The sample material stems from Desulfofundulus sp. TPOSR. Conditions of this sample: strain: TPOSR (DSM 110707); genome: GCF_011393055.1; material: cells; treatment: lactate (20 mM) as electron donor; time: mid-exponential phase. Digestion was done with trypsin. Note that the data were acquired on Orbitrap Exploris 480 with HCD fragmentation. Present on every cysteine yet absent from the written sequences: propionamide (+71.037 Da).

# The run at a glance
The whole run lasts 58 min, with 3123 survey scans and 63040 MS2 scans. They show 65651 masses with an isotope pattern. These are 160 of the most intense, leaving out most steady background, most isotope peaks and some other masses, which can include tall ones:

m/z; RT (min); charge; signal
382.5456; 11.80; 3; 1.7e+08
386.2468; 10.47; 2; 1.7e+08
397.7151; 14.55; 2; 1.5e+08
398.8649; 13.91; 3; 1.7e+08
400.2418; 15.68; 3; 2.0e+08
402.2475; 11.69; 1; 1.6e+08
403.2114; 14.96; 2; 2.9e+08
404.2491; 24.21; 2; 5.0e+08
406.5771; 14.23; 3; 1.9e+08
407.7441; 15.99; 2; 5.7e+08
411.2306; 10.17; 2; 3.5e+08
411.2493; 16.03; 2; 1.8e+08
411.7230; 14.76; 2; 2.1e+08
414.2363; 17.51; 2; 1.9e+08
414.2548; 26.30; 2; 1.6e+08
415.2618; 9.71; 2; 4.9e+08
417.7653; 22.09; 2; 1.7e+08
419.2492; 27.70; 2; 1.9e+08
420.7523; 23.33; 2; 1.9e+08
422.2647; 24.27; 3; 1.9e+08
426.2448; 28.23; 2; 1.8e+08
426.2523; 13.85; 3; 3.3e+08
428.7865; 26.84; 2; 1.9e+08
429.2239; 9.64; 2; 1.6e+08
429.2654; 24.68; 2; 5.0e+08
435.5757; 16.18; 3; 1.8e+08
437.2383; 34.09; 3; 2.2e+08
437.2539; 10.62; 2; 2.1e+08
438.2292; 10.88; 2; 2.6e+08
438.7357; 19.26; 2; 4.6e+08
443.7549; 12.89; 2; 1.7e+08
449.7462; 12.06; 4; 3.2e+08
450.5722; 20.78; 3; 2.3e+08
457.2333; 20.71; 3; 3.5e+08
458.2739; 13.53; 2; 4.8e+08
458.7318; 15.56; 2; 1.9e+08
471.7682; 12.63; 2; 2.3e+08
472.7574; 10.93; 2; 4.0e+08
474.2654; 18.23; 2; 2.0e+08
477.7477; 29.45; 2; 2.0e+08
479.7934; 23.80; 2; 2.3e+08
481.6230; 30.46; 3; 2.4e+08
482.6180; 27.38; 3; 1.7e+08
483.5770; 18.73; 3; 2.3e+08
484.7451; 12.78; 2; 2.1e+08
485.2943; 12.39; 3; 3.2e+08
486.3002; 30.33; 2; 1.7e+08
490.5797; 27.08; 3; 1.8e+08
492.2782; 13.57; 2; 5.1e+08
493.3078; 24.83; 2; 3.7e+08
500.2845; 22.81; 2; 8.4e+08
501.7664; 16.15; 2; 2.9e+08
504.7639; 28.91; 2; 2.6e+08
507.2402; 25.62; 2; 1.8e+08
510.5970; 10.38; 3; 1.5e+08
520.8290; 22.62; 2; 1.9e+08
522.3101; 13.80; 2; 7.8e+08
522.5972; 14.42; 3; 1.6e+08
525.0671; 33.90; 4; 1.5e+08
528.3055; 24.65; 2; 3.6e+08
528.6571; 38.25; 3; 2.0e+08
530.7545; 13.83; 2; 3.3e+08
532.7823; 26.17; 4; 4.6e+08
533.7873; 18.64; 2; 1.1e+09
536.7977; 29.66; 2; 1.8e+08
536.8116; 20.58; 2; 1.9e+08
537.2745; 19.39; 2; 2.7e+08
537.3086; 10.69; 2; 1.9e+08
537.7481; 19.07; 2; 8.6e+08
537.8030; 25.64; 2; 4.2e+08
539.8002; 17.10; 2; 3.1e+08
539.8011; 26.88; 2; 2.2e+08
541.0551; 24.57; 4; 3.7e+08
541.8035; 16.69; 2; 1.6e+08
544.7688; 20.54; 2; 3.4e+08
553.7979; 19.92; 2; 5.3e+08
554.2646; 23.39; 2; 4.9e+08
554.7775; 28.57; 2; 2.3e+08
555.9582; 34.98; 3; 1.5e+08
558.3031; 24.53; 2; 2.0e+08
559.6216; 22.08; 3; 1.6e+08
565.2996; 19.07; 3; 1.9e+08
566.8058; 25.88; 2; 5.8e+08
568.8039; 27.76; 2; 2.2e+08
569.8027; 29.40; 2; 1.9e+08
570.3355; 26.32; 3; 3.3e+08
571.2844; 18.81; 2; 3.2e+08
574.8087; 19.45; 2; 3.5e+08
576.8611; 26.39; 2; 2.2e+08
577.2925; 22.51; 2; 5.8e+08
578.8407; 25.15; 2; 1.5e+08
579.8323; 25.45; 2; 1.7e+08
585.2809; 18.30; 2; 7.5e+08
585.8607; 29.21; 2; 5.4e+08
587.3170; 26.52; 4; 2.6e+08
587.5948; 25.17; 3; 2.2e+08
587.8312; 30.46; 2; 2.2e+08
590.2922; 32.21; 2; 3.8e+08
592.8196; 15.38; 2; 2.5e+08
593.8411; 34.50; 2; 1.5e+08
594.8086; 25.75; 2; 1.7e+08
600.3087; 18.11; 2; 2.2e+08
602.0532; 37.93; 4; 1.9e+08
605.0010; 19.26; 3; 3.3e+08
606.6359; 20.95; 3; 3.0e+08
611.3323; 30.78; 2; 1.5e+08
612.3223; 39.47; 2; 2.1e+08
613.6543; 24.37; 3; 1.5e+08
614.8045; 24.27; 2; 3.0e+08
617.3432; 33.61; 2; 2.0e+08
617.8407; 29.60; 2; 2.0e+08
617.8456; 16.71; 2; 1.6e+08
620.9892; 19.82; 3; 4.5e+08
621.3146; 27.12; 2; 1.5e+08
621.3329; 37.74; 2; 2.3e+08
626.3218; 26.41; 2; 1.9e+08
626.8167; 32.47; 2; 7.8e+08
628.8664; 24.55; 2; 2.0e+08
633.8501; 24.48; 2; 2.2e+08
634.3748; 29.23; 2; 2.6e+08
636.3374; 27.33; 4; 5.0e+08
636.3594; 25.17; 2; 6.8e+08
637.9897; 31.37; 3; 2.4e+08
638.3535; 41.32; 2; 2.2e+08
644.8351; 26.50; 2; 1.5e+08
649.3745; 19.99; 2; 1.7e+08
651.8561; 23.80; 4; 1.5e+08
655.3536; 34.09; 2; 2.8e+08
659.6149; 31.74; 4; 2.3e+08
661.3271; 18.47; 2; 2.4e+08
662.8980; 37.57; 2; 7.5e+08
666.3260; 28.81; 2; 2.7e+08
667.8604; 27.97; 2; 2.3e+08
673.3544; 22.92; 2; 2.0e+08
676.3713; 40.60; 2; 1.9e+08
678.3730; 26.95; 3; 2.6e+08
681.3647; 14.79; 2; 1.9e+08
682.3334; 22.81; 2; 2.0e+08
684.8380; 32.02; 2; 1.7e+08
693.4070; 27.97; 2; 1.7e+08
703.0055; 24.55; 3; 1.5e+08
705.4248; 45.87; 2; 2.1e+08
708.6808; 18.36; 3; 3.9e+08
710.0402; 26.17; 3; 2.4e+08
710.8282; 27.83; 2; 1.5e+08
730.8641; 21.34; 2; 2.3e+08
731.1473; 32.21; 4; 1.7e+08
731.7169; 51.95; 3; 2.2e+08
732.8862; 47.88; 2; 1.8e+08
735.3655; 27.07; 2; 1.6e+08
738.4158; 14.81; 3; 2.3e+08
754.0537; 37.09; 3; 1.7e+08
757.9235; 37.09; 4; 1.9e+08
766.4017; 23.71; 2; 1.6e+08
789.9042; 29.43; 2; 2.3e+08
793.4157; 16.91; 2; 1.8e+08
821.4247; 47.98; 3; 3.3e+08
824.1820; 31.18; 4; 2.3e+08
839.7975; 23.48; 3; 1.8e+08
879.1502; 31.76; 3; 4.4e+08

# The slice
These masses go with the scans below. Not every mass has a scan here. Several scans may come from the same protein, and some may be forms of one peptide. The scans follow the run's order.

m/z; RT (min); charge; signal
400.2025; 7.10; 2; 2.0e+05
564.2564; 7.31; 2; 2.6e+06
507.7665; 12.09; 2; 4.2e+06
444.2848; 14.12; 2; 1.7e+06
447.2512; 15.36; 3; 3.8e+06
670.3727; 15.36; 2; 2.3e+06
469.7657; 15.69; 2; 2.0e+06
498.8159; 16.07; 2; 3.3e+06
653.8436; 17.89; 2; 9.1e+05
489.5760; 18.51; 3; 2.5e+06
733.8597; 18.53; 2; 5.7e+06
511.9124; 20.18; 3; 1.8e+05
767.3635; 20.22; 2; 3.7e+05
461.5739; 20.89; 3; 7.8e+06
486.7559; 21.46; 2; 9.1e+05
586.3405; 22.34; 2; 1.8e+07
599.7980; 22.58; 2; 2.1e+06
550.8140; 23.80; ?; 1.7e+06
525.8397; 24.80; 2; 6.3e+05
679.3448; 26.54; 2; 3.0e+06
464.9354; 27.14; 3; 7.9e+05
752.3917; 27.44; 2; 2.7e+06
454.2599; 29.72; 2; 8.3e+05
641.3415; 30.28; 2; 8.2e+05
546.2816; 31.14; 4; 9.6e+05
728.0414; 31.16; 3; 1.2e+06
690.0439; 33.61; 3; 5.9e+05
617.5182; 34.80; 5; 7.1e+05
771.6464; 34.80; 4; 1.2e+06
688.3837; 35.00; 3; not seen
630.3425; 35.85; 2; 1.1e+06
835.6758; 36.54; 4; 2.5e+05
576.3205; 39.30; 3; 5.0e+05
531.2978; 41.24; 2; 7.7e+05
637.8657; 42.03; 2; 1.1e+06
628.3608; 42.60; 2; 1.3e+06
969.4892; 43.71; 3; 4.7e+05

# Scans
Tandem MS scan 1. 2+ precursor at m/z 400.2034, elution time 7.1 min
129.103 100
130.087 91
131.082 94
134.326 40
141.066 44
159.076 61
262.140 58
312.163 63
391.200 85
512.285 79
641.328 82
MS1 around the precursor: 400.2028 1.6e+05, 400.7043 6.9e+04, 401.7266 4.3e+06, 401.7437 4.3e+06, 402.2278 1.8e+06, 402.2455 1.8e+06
Identified fragments:
262.140 y2
512.285 y4
641.328 y5
159.076 b2
129.103 y1-H2O
130.087 y1-NH3
312.163 y5-H2O++
141.066 b2-H2O
131.082 a2
391.200 p-H2O++
Interpretation: GTEHLDK (0.95)

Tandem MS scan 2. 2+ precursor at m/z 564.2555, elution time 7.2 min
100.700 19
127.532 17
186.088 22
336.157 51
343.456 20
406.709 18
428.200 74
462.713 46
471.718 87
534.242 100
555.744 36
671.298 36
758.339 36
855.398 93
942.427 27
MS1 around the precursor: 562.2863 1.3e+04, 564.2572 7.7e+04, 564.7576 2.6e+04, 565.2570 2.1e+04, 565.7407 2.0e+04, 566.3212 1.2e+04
Identified fragments:
534.242 y6
671.298 y7
336.157 y7++
758.339 y8
855.398 y9
428.200 y9++
942.427 y10
471.718 y10++
186.088 b2
462.713 y10-H2O++
555.744 p-NH3++
Interpretation: ANSPSHGGMGRG (0.90)

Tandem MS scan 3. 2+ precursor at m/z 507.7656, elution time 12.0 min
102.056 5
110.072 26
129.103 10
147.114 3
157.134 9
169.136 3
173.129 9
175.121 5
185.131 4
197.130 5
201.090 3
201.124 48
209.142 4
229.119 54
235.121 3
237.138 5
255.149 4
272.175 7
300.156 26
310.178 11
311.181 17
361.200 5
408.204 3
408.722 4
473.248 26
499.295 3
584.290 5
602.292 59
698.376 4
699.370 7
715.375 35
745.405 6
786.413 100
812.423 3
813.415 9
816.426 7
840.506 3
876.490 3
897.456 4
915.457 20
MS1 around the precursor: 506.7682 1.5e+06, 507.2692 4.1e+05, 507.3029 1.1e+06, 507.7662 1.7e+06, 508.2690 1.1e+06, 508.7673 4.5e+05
Identified fragments:
175.121 y1
272.175 y2
473.248 y4
602.292 y5
715.375 y6
786.413 y7
915.457 y8
229.119 b2
300.156 b3
255.149 y2-NH3
201.124 a2
157.134 AI-CO internal
185.131 AI internal
201.090 EA internal
102.056 imm. E
Interpretation: VEAIESNPR (0.99)

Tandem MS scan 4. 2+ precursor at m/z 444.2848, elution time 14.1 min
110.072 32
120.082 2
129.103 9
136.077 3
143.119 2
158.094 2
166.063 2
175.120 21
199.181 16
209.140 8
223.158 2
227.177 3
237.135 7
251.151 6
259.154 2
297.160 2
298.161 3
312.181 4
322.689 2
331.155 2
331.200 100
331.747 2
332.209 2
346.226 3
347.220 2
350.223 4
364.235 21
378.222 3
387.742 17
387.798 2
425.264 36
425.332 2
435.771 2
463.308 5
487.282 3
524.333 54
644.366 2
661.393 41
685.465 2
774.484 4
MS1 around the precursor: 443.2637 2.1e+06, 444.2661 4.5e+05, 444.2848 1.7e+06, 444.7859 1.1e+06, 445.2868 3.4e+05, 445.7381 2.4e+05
Identified fragments:
175.120 y1
312.181 y2
425.264 y3
524.333 y4
661.393 y5
331.200 y5++
774.484 y6
387.742 y6++
227.177 b2
364.235 b3
463.308 b4
158.094 y1-NH3
644.366 y5-NH3
322.689 y5-NH3++
346.226 b3-H2O
199.181 a2
435.771 p-NH3++
209.140 HV-CO internal
223.158 LH-CO internal
237.135 HV internal
251.151 LH internal
350.223 LHV internal
487.282 HVLH internal
110.072 imm. H
Interpretation: LLHVLHR (0.98)

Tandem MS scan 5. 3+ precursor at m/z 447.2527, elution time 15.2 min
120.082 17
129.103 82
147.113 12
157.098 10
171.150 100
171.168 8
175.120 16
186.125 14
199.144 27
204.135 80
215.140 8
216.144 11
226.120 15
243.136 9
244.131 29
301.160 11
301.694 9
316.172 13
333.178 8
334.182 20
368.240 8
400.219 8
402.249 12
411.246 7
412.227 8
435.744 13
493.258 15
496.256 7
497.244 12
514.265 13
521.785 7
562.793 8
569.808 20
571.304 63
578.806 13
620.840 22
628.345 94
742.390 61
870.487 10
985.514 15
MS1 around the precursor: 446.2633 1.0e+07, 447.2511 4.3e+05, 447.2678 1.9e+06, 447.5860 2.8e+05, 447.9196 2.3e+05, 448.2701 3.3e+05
Identified fragments:
175.120 y1
402.249 y3
628.345 y5
742.390 y6
870.487 y7
435.744 y7++
985.514 y8
493.258 y8++
571.304 y10++
620.840 y11++
199.144 b2
514.265 y4-NH3
562.793 y10-NH3++
171.150 a2
129.103 VG-CO internal
157.098 VG internal
244.131 DK internal
400.219 GVDK internal
Interpretation: VVGVDKNPENLR (0.99)

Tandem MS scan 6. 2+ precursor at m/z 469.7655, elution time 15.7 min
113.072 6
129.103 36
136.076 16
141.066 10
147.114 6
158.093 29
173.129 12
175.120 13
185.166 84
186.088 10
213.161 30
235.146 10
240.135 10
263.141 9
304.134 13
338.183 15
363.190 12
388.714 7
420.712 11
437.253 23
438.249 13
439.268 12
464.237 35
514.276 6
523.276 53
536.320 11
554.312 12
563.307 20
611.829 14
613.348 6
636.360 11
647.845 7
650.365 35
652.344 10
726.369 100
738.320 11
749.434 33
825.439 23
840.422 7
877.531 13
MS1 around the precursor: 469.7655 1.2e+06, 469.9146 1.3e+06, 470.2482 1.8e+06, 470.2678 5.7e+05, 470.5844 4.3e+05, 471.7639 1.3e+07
Identified fragments:
147.114 y1
363.190 y3
464.237 y4
563.307 y5
726.369 y6
825.439 y7
213.161 b2
129.103 y1-H2O
185.166 a2
235.146 VY-CO internal
263.141 VY internal
136.076 imm. Y
Interpretation: IVYVTSEK (0.99)

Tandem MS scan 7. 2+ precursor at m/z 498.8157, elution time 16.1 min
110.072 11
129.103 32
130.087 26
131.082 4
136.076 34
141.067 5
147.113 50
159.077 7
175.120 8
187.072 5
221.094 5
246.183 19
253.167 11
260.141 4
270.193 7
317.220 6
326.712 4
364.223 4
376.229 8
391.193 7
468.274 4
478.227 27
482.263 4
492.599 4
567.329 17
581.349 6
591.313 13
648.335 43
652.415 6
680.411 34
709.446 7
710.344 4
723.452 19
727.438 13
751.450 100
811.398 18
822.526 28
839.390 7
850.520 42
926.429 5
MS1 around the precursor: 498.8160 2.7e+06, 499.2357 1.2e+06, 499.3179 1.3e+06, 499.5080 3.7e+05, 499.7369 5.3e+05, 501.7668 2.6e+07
Identified fragments:
147.113 y1
246.183 y2
317.220 y3
727.438 y7
364.223 y7++
270.193 b2
567.329 b5
680.411 b6
751.450 b7
376.229 b7++
850.520 b8
129.103 y1-H2O
130.087 y1-NH3
253.167 b2-NH3
652.415 a6
723.452 a7
822.526 a8
482.263 PEALA internal
Interpretation: LRPEALAVK (0.99)

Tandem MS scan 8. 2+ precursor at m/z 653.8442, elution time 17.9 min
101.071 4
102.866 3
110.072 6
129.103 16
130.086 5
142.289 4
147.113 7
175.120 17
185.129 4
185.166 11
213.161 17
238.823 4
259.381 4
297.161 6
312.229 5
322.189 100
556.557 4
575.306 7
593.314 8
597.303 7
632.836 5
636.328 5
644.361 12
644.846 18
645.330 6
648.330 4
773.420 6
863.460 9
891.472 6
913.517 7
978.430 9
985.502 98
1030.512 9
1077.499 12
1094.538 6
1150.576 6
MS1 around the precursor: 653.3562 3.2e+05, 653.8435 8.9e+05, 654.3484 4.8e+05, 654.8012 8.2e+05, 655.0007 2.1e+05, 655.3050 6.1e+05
Identified fragments:
175.120 y1
322.189 y2
593.314 y4
1094.538 y9
597.303 y10++
213.161 b2
312.229 b3
985.502 b9
575.306 y4-H2O
978.430 y8-NH3
1077.499 y9-NH3
185.166 a2
644.846 p-H2O++
645.330 p-NH3++
Interpretation: IVVAESDRDFR (0.99)

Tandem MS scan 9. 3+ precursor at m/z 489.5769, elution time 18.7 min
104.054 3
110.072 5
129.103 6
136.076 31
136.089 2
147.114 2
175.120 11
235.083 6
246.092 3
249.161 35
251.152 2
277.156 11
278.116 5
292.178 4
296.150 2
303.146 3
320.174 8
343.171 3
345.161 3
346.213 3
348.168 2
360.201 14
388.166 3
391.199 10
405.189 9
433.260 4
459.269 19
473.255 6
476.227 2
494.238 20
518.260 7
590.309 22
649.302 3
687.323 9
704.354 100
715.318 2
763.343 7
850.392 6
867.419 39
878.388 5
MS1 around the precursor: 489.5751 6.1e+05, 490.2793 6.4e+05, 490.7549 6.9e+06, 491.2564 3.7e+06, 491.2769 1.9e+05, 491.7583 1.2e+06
Identified fragments:
147.114 y1
346.213 y4
518.260 y6
649.302 y7
763.343 y8
251.152 b2
494.238 b5
296.150 b6++
129.103 y1-H2O
476.227 b5-H2O
104.054 imm. M
110.072 imm. H
Interpretation: HLGGEPLNMGDAGAK (0.90)

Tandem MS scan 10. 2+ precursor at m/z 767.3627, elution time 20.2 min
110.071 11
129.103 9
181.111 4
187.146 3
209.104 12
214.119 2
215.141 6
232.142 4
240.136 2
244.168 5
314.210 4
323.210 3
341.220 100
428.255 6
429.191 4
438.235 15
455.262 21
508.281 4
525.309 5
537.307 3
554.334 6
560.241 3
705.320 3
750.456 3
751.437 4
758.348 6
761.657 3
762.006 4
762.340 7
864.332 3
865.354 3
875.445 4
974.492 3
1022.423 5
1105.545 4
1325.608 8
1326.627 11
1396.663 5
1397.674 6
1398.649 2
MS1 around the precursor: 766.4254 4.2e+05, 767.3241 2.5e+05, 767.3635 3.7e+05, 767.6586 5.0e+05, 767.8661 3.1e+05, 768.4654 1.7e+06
Identified fragments:
232.142 y2
705.320 y6
762.340 y7
974.492 y9
1105.545 y10
1325.608 y12
1396.663 y13
209.104 b2
429.191 b4
560.241 b5
181.111 a2
758.348 p-H2O++
110.071 imm. H
1397.674 y13 isotope
Interpretation: HAGYMVIGETQDGR (0.99)

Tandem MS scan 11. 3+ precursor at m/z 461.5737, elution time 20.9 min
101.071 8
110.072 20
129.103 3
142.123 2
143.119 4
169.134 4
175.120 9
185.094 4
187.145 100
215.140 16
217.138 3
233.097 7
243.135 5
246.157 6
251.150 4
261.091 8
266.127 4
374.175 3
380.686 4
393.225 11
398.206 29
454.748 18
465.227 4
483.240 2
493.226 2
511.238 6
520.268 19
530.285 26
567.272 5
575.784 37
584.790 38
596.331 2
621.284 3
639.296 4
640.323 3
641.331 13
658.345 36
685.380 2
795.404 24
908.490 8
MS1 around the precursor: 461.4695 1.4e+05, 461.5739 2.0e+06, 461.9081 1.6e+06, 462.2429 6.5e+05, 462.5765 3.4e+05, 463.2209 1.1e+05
Identified fragments:
175.120 y1
246.157 y2
393.225 y3
530.285 y4
658.345 y5
795.404 y6
398.206 y6++
908.490 y7
454.748 y7++
520.268 y8++
584.790 y9++
641.331 y10++
215.140 b2
575.784 y9-H2O++
187.145 a2
233.097 EM-CO internal
243.135 LE internal
251.150 LH internal
261.091 EM internal
266.127 HQ internal
374.175 LEM internal
511.238 EMLH internal
101.071 imm. Q
110.072 imm. H
Interpretation: TLEMLHQHFAR (0.99)

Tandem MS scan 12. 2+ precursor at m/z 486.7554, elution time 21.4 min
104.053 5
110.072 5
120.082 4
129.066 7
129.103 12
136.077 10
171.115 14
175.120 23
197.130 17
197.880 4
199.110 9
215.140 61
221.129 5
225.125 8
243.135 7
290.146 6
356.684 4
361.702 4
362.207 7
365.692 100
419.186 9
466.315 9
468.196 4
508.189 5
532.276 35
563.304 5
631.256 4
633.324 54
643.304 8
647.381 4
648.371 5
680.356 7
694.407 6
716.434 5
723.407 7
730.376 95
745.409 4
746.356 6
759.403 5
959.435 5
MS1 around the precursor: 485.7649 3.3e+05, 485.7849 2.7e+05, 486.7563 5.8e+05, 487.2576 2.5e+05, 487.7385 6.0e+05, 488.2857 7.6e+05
Identified fragments:
175.120 y1
290.146 y2
419.186 y3
532.276 y4
633.324 y5
730.376 y6
365.692 y6++
243.135 b2
356.684 y6-H2O++
225.125 b2-H2O
215.140 a2
171.115 PT-CO internal
199.110 PT internal
Interpretation: EIPTLEDR (0.99)

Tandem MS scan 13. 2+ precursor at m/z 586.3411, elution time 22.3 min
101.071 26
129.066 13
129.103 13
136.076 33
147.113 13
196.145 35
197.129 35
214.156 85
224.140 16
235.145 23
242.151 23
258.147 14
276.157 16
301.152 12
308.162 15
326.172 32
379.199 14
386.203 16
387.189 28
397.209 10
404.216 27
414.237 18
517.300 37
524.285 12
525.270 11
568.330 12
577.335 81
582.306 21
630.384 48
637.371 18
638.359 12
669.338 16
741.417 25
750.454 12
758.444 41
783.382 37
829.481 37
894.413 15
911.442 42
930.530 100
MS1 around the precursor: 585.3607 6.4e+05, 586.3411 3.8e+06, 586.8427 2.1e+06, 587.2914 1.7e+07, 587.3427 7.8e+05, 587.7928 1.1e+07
Identified fragments:
147.113 y1
276.157 y2
404.216 y3
517.300 y4
630.384 y5
758.444 y6
829.481 y7
930.530 y8
242.151 b2
414.237 b4
129.103 y1-H2O
258.147 y2-H2O
386.203 y3-H2O
387.189 y3-NH3
741.417 y6-NH3
224.140 b2-H2O
326.172 b3-NH3
397.209 b4-NH3
524.285 b5-H2O
525.270 b5-NH3
637.371 b6-H2O
638.359 b6-NH3
750.454 b7-H2O
101.071 a1
214.156 a2
577.335 p-H2O++
301.152 TAQ internal
Interpretation: QITAQLIQEK (0.99)
Probable second peptide in the scan: VYQNSPFYR (2+, m/z 587.29): y4 582.306, y5 669.338, y6 783.382, y7 911.442

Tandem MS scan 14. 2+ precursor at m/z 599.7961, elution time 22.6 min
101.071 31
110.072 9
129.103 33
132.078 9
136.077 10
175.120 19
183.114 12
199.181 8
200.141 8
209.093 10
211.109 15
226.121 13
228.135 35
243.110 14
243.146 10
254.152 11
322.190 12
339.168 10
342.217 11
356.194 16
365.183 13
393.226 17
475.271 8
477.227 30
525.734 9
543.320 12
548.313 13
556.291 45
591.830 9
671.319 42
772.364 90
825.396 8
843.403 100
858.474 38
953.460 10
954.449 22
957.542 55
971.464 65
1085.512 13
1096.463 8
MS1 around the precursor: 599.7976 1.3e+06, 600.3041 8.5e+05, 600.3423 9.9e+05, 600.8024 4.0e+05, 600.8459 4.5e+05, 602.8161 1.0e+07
Identified fragments:
175.120 y1
322.190 y2
393.226 y3
556.291 y4
671.319 y5
772.364 y6
843.403 y7
971.464 y8
1085.512 y9
228.135 b2
356.194 b3
825.396 y7-H2O
953.460 y8-H2O
477.227 y8-H2O++
211.109 b2-NH3
339.168 b3-NH3
200.141 a2
243.110 NQ internal
101.071 imm. Q
136.077 imm. Y
Interpretation: LNQATDYAFR (0.90)

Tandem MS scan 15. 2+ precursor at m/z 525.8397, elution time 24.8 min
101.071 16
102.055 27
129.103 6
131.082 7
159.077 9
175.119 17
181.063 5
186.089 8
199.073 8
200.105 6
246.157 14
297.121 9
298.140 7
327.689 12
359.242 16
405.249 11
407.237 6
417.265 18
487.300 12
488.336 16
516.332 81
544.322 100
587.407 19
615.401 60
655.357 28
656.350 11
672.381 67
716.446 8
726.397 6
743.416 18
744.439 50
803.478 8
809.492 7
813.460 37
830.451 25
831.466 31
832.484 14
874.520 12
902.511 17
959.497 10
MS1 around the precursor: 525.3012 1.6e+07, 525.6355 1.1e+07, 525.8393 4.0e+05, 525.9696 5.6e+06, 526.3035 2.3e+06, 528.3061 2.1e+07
Identified fragments:
175.119 y1
809.492 y7
405.249 y7++
Interpretation: KIPPLIDVR (0.90)

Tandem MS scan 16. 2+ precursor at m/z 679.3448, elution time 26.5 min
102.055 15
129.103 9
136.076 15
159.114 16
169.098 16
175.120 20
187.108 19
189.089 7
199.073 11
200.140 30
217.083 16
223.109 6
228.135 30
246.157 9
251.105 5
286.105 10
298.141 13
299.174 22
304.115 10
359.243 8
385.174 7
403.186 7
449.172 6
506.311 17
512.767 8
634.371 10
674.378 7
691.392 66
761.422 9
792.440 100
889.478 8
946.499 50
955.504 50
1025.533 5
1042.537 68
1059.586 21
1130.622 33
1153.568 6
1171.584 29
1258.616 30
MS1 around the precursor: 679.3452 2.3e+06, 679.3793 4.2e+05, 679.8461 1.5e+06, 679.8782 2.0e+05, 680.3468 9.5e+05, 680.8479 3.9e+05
Identified fragments:
175.120 y1
246.157 y2
359.243 y3
506.311 y4
634.371 y5
691.392 y6
792.440 y7
955.504 y8
1042.537 y9
1171.584 y10
1258.616 y11
187.108 b2
403.186 b4
512.767 y9-H2O++
1153.568 y10-H2O
169.098 b2-H2O
298.141 b3-H2O
385.174 b4-H2O
159.114 a2
189.089 SE-CO internal
199.073 SE-H2O internal
217.083 SE internal
223.109 SY-CO internal
251.105 SY internal
286.105 SES-H2O internal
304.115 SES internal
102.055 imm. E
136.076 imm. Y
Interpretation: VSESYTGQFLAR (0.99)

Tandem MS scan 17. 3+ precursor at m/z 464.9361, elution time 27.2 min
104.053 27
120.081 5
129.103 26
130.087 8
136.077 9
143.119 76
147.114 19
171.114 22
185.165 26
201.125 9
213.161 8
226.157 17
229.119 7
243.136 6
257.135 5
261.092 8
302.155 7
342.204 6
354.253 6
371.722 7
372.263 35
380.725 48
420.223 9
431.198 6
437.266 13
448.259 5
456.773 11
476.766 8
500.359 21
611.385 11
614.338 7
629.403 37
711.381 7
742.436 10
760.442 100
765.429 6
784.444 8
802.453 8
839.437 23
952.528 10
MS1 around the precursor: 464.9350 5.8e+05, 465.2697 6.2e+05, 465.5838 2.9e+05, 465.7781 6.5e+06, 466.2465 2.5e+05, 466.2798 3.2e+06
Identified fragments:
147.114 y1
711.381 y6
839.437 y8
420.223 y8++
952.528 y9
476.766 y9++
213.161 b2
342.204 b3
611.385 b6
129.103 y1-H2O
130.087 y1-NH3
185.165 a2
Interpretation: VLEVIGAAEHNLK (0.99)

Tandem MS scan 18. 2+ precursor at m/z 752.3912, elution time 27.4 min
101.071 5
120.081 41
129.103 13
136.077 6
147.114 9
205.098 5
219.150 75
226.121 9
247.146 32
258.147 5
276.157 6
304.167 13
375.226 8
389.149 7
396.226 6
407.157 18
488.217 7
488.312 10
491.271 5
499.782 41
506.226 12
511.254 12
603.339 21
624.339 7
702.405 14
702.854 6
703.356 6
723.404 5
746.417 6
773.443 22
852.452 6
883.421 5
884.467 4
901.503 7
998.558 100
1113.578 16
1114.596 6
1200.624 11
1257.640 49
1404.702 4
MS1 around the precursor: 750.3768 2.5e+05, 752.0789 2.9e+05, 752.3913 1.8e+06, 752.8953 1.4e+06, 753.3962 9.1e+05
Identified fragments:
147.114 y1
276.157 y2
375.226 y3
488.312 y4
603.339 y5
702.405 y6
773.443 y7
901.503 y8
998.558 y9
499.782 y9++
1113.578 y10
1200.624 y11
1257.640 y12
1404.702 y13
702.854 y13++
247.146 b2
304.167 b3
506.226 b5
129.103 y1-H2O
258.147 y2-H2O
884.467 y8-NH3
491.271 y9-NH3++
488.217 b5-H2O
219.150 a2
205.098 FG internal
226.121 PQ internal
396.226 PQAV internal
407.157 FGSD internal
511.254 PQAVD internal
624.339 PQAVDI internal
101.071 imm. Q
120.081 imm. F
703.356 y13++ isotope
Interpretation: VFGSDPQAVDIVEK (0.99)

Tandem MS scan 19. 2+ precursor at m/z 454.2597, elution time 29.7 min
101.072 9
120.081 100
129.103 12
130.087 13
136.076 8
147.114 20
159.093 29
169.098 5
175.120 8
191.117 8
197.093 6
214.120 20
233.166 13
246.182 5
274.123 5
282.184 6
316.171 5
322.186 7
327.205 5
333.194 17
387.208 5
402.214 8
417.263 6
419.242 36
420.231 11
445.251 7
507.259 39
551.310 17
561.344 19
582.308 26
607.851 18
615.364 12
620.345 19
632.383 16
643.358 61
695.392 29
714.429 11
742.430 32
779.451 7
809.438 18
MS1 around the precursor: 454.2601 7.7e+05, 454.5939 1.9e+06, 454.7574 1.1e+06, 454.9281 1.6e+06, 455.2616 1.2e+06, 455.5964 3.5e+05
Identified fragments:
147.114 y1
246.182 y2
561.344 y5
632.383 y6
779.451 y7
129.103 y1-H2O
130.087 y1-NH3
101.072 a2
445.251 p-H2O++
274.123 AAM internal
316.171 AML internal
387.208 AAML internal
120.081 imm. F
Interpretation: GAFAAMLVK (0.90)

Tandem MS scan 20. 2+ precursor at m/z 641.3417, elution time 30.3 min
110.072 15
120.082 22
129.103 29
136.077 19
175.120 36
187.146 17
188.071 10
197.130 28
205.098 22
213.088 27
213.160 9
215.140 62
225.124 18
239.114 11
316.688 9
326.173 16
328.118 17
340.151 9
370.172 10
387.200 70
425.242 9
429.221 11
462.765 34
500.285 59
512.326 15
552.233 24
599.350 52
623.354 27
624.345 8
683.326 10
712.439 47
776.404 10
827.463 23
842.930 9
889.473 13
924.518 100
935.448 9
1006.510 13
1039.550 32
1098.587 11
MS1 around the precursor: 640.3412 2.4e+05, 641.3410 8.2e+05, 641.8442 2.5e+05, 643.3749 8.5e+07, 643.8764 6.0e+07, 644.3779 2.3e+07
Identified fragments:
175.120 y1
387.200 y3
500.285 y4
599.350 y5
712.439 y6
827.463 y7
924.518 y8
462.765 y8++
1039.550 y9
683.326 b6
370.172 y3-NH3
225.124 b2-H2O
340.151 b3-H2O
552.233 b5-H2O
215.140 a2
213.088 DP internal
213.160 LV internal
326.173 IDP internal
328.118 DPD internal
425.242 PDLV internal
Interpretation: EIDPDLVIPDR (0.99)

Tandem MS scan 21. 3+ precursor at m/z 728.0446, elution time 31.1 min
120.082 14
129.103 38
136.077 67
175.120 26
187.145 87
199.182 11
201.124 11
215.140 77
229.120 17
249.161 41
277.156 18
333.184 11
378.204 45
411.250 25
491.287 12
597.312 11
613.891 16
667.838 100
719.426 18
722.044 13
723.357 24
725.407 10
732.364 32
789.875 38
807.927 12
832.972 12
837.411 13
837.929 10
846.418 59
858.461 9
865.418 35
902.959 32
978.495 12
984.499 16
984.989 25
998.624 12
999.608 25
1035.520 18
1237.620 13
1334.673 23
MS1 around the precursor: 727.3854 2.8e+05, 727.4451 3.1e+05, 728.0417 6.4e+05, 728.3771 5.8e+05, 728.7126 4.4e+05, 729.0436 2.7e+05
Identified fragments:
175.120 y1
411.250 y3
597.312 y5
865.418 y7
978.495 y8
1035.520 y9
1237.620 y11
1334.673 y12
667.838 y12++
732.364 y13++
789.875 y14++
846.418 y15++
902.959 y16++
984.499 y17++
215.140 b2
378.204 b3
491.287 b4
723.357 y13-H2O++
837.411 y15-H2O++
187.145 a2
722.044 p-H2O+++
201.124 LD-CO internal
229.120 LD internal
249.161 LY-CO internal
277.156 LY internal
136.077 imm. Y
Interpretation: TLYILDEPTTGLHMADVHR (0.99)

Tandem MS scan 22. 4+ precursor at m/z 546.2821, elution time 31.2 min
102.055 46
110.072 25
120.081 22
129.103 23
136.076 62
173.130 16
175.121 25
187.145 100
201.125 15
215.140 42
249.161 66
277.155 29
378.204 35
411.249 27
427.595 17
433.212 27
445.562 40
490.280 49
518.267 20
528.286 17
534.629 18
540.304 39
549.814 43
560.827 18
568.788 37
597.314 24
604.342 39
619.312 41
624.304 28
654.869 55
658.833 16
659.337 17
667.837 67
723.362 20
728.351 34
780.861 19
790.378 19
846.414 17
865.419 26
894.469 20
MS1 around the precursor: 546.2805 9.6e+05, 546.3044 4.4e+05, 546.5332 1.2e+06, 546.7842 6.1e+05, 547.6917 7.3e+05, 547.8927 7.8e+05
Same neutral mass as scan 21, in a different charge state and at about the same time. Shared peaks include scan 21's b2, b3, y1, y3, y5, y7, y12++ and y15++.
Identified fragments:
175.121 y1
411.249 y3
597.314 y5
728.351 y6
865.419 y7
433.212 y7++
518.267 y9++
568.788 y10++
619.312 y11++
667.837 y12++
445.562 y12+++
846.414 y15++
215.140 b2
378.204 b3
658.833 y12-H2O++
723.362 y13-H2O++
780.861 y14-H2O++
187.145 a2
249.161 LY-CO internal
277.155 LY internal
102.055 imm. E
110.072 imm. H
136.076 imm. Y
659.337 y12-H2O++ isotope
Interpretation: TLYILDEPTTGLHMADVHR (0.99)

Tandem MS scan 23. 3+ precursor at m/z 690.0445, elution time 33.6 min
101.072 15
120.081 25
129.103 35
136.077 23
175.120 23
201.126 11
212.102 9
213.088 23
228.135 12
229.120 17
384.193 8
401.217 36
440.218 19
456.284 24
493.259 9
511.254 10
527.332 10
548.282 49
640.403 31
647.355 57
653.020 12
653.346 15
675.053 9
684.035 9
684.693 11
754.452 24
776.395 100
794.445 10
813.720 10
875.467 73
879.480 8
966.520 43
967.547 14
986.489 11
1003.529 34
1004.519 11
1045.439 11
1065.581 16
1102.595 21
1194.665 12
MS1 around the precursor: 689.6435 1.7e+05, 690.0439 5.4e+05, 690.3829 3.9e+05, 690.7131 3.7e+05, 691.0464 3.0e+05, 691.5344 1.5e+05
Identified fragments:
175.120 y1
401.217 y3
548.282 y4
647.355 y5
776.395 y6
875.467 y7
1003.529 y8
1102.595 y9
456.284 b4
527.332 b5
640.403 b6
754.452 b7
966.520 b9
1065.581 b10
384.193 y3-NH3
986.489 y8-NH3
493.259 y8-H2O++
684.035 p-H2O+++
201.126 VE-CO internal
213.088 PD internal
228.135 LN internal
229.120 VE internal
440.218 LNPD internal
101.072 imm. Q
120.081 imm. F
Interpretation: DKLVALNPDVQVEVFPER (0.98)

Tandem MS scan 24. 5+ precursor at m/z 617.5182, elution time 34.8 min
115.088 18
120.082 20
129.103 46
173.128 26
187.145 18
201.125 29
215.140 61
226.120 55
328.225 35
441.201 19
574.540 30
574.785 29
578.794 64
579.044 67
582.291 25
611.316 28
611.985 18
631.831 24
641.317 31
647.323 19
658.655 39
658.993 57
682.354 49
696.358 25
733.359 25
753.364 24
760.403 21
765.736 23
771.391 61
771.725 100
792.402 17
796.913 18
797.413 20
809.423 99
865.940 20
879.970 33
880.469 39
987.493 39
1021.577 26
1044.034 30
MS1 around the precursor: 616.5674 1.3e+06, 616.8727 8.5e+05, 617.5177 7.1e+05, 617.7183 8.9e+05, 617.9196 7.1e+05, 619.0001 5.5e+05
Identified fragments:
647.323 y5
760.403 y6
792.402 y14++
865.940 y15++
987.493 y18++
658.655 y18+++
1044.034 y19++
696.358 y19+++
771.391 y21+++
129.103 y1-H2O
441.201 b4-H2O
641.317 b6-H2O
215.140 a2
582.291 PQIGDA internal
120.082 imm. F
658.993 y18+++ isotope
771.725 y21+++ isotope
Interpretation: ELTDLSLPQIGDAFGGRDHTTVLHAYEK (0.90)

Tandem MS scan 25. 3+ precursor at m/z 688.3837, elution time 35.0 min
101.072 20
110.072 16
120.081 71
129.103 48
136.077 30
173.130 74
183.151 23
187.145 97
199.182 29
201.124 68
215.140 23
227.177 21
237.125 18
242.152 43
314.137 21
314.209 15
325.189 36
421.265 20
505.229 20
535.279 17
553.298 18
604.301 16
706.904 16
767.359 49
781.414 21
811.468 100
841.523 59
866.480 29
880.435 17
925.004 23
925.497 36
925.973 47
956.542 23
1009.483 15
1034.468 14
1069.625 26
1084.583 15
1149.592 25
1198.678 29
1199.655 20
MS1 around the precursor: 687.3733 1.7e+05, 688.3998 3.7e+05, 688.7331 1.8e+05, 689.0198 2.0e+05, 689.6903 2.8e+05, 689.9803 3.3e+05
Identified fragments: no assignments
Interpretation: unassigned

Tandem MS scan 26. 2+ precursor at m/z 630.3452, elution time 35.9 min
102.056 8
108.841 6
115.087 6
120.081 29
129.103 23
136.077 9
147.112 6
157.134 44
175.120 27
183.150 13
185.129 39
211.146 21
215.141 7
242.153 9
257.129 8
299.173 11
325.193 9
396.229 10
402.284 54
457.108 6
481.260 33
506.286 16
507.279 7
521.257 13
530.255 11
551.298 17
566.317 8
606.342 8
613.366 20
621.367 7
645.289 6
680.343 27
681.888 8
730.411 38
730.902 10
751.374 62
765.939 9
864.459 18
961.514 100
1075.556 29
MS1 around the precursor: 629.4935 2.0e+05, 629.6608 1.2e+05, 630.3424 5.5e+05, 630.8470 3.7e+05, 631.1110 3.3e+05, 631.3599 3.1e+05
Identified fragments:
175.120 y1
551.298 y5
680.343 y6
751.374 y7
864.459 y8
961.514 y9
481.260 y9++
1075.556 y10
185.129 b2
299.173 b3
396.229 b4
157.134 a2
183.150 PL-CO internal
211.146 PL internal
102.056 imm. E
120.081 imm. F
Interpretation: ALNPLAEAFGTR (0.99)

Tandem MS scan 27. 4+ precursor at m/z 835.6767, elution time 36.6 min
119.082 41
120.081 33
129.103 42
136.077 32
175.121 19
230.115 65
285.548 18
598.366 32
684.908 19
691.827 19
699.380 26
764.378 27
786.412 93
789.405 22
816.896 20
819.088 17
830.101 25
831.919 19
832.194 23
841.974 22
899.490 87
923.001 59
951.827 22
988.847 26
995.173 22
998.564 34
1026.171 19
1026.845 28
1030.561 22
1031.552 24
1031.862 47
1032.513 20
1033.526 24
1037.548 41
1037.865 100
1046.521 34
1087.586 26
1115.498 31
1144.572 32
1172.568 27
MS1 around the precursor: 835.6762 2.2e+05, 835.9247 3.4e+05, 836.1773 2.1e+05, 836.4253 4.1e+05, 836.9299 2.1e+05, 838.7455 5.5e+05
Identified fragments:
699.380 y6
786.412 y7
899.490 y8
998.564 y9
923.001 y16++
230.115 b2
129.103 y1-H2O
120.081 imm. F
136.077 imm. Y
Interpretation: TQEEFFHTFNTLYEANKQIVISSDRPPK (0.60)

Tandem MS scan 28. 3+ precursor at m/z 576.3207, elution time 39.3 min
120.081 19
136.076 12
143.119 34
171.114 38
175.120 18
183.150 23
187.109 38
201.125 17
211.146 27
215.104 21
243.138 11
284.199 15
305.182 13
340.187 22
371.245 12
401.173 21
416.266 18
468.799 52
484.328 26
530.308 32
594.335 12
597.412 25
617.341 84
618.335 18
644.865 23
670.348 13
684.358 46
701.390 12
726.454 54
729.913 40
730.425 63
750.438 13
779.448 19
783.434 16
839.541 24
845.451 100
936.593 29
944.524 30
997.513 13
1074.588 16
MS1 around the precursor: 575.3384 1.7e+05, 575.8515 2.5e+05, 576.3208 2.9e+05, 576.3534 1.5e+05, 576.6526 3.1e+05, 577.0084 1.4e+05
Identified fragments:
175.120 y1
416.266 y3
530.308 y4
617.341 y5
730.425 y6
845.451 y7
944.524 y8
171.114 b2
284.199 b3
684.358 b7
783.434 b8
143.119 a2
187.109 VD-CO internal
201.125 LS internal
215.104 VD internal
Interpretation: LGLVDADVVDLSNLQR (0.99)

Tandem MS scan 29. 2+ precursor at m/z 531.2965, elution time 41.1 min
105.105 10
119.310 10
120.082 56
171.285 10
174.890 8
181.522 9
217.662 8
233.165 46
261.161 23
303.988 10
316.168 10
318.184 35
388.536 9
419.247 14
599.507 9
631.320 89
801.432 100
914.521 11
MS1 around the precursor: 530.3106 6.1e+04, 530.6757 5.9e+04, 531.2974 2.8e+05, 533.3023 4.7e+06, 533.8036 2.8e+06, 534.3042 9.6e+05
Identified fragments:
419.247 y3
316.168 y5++
801.432 y7
914.521 y8
261.161 b2
318.184 b3
233.165 a2
120.082 imm. F
Interpretation: FLGLPDMIR (0.99)

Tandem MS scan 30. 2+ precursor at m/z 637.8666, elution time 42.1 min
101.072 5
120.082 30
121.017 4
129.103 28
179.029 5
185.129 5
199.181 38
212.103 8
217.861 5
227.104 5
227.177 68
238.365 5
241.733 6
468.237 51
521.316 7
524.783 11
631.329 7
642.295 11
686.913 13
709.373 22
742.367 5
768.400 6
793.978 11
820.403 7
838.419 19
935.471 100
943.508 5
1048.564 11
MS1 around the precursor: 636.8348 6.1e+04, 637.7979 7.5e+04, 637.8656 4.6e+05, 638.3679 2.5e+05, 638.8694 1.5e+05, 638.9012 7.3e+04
Identified fragments:
521.316 y5
709.373 y7
838.419 y8
935.471 y9
468.237 y9++
1048.564 y10
524.783 y10++
227.177 b2
129.103 y1-H2O
820.403 y8-H2O
199.181 a2
227.104 PE internal
120.082 imm. F
Interpretation: LLLPEGMGGIFK (0.90)

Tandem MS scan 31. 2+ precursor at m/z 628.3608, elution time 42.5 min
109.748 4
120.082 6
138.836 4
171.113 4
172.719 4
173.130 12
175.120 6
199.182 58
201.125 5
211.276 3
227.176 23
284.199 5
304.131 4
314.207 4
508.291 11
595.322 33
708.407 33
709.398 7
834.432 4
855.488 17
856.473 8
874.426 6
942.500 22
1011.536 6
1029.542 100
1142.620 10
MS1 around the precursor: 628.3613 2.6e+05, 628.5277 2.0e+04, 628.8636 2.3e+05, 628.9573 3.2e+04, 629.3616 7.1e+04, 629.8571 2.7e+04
Identified fragments:
175.120 y1
508.291 y4
595.322 y5
708.407 y6
855.488 y7
942.500 y8
1029.542 y9
1142.620 y10
227.176 b2
314.207 b3
1011.536 y9-H2O
199.182 a2
173.130 LS-CO internal
201.125 LS internal
120.082 imm. F
Interpretation: LLSSFLSGYLR (0.99)

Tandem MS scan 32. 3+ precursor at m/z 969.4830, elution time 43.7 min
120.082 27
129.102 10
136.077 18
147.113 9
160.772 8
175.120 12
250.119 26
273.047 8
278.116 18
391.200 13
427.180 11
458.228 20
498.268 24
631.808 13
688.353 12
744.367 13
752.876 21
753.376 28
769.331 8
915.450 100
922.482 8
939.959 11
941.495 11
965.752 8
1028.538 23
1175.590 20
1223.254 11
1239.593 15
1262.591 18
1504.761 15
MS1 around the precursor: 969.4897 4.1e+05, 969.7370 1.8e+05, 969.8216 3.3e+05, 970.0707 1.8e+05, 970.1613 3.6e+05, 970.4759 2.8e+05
Identified fragments:
147.113 y1
915.450 y8
458.228 y8++
1028.538 y9
1175.590 y10
278.116 b2
391.200 b3
1262.591 b10
631.808 b10++
688.353 b11++
1504.761 b12
752.876 b12++
939.959 b15++
129.102 y1-H2O
744.367 b6-NH3
250.119 a2
120.082 imm. F
136.077 imm. Y
753.376 b12++ isotope
Interpretation: NYLQEITRDEIEVQFLPAEEVNEK (0.90)

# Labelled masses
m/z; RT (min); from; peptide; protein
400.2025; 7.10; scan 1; GTEHLDK; uvrA
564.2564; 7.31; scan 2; ANSPSHGGMGRG; Predicted Fe-Mo cluster-binding protein, NifX family (A0A1M6I8A3)
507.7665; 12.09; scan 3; VEAIESNPR; Flagellar motor switch protein FliM (A0A1M6FUS6)
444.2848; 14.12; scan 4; LLHVLHR; uvrA
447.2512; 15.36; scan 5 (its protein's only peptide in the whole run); VVGVDKNPENLR; Prephenate dehydrogenase (A0A1M6HH76) (rests on one peptide)
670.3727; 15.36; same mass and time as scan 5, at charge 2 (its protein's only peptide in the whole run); VVGVDKNPENLR; Prephenate dehydrogenase (A0A1M6HH76) (rests on one peptide)
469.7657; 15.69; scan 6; IVYVTSEK; dnaA
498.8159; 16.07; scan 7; LRPEALAVK; uvrA
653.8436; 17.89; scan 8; IVVAESDRDFR; Stage 0 sporulation protein A homolog (A0A1M6JK76)
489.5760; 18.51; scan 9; HLGGEPLNMGDAGAK; DUF3786 domain-containing protein (A0A1M6DKE7)
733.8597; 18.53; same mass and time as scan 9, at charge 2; HLGGEPLNMGDAGAK; DUF3786 domain-containing protein (A0A1M6DKE7)
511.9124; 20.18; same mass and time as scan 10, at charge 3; HAGYMVIGETQDGR; Stage 0 sporulation protein A homolog (A0A1M6JK76)
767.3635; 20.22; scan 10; HAGYMVIGETQDGR; Stage 0 sporulation protein A homolog (A0A1M6JK76)
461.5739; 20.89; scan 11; TLEMLHQHFAR; Flagellar motor switch protein FliM (A0A1M6FUS6)
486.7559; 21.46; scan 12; EIPTLEDR; dnaA
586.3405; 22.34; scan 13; QITAQLIQEK; dnaA
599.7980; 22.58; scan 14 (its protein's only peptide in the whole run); LNQATDYAFR; Rrf2 family transcriptional regulator (A0A6N7IMR9) (rests on one peptide)
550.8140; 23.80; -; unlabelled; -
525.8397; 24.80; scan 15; KIPPLIDVR; Predicted nucleotide-binding protein, sugar kinase/HSP70/actin superfamily (A0A1M6LKH4)
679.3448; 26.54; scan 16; VSESYTGQFLAR; uvrA
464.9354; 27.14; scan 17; VLEVIGAAEHNLK; uvrA
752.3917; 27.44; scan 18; VFGSDPQAVDIVEK; SLH domain-containing protein (A0A6N7IR02)
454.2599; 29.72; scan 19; GAFAAMLVK; SLH domain-containing protein (A0A6N7IR02)
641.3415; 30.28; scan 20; EIDPDLVIPDR; uvrA
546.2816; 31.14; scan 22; TLYILDEPTTGLHMADVHR; uvrA
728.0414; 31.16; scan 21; TLYILDEPTTGLHMADVHR; uvrA
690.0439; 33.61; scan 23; DKLVALNPDVQVEVFPER; Adenylyltransferase and sulfurtransferase (A0A1M6EAI1)
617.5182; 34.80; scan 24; ELTDLSLPQIGDAFGGRDHTTVLHAYEK; dnaA
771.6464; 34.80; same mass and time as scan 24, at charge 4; ELTDLSLPQIGDAFGGRDHTTVLHAYEK; dnaA
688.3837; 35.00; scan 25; unlabelled; -
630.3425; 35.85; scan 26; ALNPLAEAFGTR; DUF3786 domain-containing protein (A0A1M6DKE7)
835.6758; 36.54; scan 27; TQEEFFHTFNTLYEANKQIVISSDRPPK (uncertain); dnaA, if the peptide is right
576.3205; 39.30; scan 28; LGLVDADVVDLSNLQR; Adenylyltransferase and sulfurtransferase (A0A1M6EAI1)
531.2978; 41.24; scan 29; FLGLPDMIR; Predicted nucleotide-binding protein, sugar kinase/HSP70/actin superfamily (A0A1M6LKH4)
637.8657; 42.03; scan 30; LLLPEGMGGIFK; SAM-dependent methyltransferase, MidA family (A0A1M6J5F2)
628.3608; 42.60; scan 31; LLSSFLSGYLR; Flagellar motor switch protein FliM (A0A1M6FUS6)
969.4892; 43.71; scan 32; NYLQEITRDEIEVQFLPAEEVNEK; dnaA

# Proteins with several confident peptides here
- Scans 1, 4, 7, 16, 17, 20, 21 and 22: 7 peptides of UvrABC system protein A (uvrA, A0A1M6C3E3, Desulfofundulus thermosubterraneus). These scans cover residues 286-296, 411-419, 608-620, 673-679, 847-872 and 922-933 of its 965 residues.
- Scans 3, 11 and 31: 3 peptides of Flagellar motor switch protein FliM (SAMN02745219_01558, A0A1M6FUS6, Desulfofundulus thermosubterraneus). These scans cover residues 53-74 and 177-185 of its 331 residues.
- Scans 6, 12, 13, 24 and 32: 5 peptides of Chromosomal replication initiator protein DnaA (dnaA, A0A1M6D235, Desulfofundulus thermosubterraneus). These scans cover residues 66-89, 174-181, 250-257, 350-359 and 393-420 of its 446 residues. Scan 27 may belong here too.
- Scans 8 and 10: 2 peptides of Stage 0 sporulation protein A homolog (SAMN02745219_02630, A0A1M6JK76, Desulfofundulus thermosubterraneus). These scans cover residues 6-16 and 25-38 of its 191 residues.
- Scans 9 and 26: 2 peptides of DUF3786 domain-containing protein (SAMN02745219_00942, A0A1M6DKE7, Desulfofundulus thermosubterraneus). These scans cover residues 110-121 and 131-145 of its 215 residues.
- Scans 15 and 29: 2 peptides of Predicted nucleotide-binding protein, sugar kinase/HSP70/actin superfamily (SAMN02745219_03172, A0A1M6LKH4, Desulfofundulus thermosubterraneus). These scans cover residues 92-100 and 105-113 of its 325 residues.
- Scans 18 and 19: 2 peptides of SLH domain-containing protein (GFC01_09525, A0A6N7IR02, Desulfofundulus thermobenzoicus). These scans cover residues 49-57 and 174-187 of its 465 residues.
- Scans 23 and 28: 2 peptides of Adenylyltransferase and sulfurtransferase (SAMN02745219_01161, A0A1M6EAI1, Desulfofundulus thermosubterraneus). These scans cover residues 58-73 and 92-109 of its 248 residues.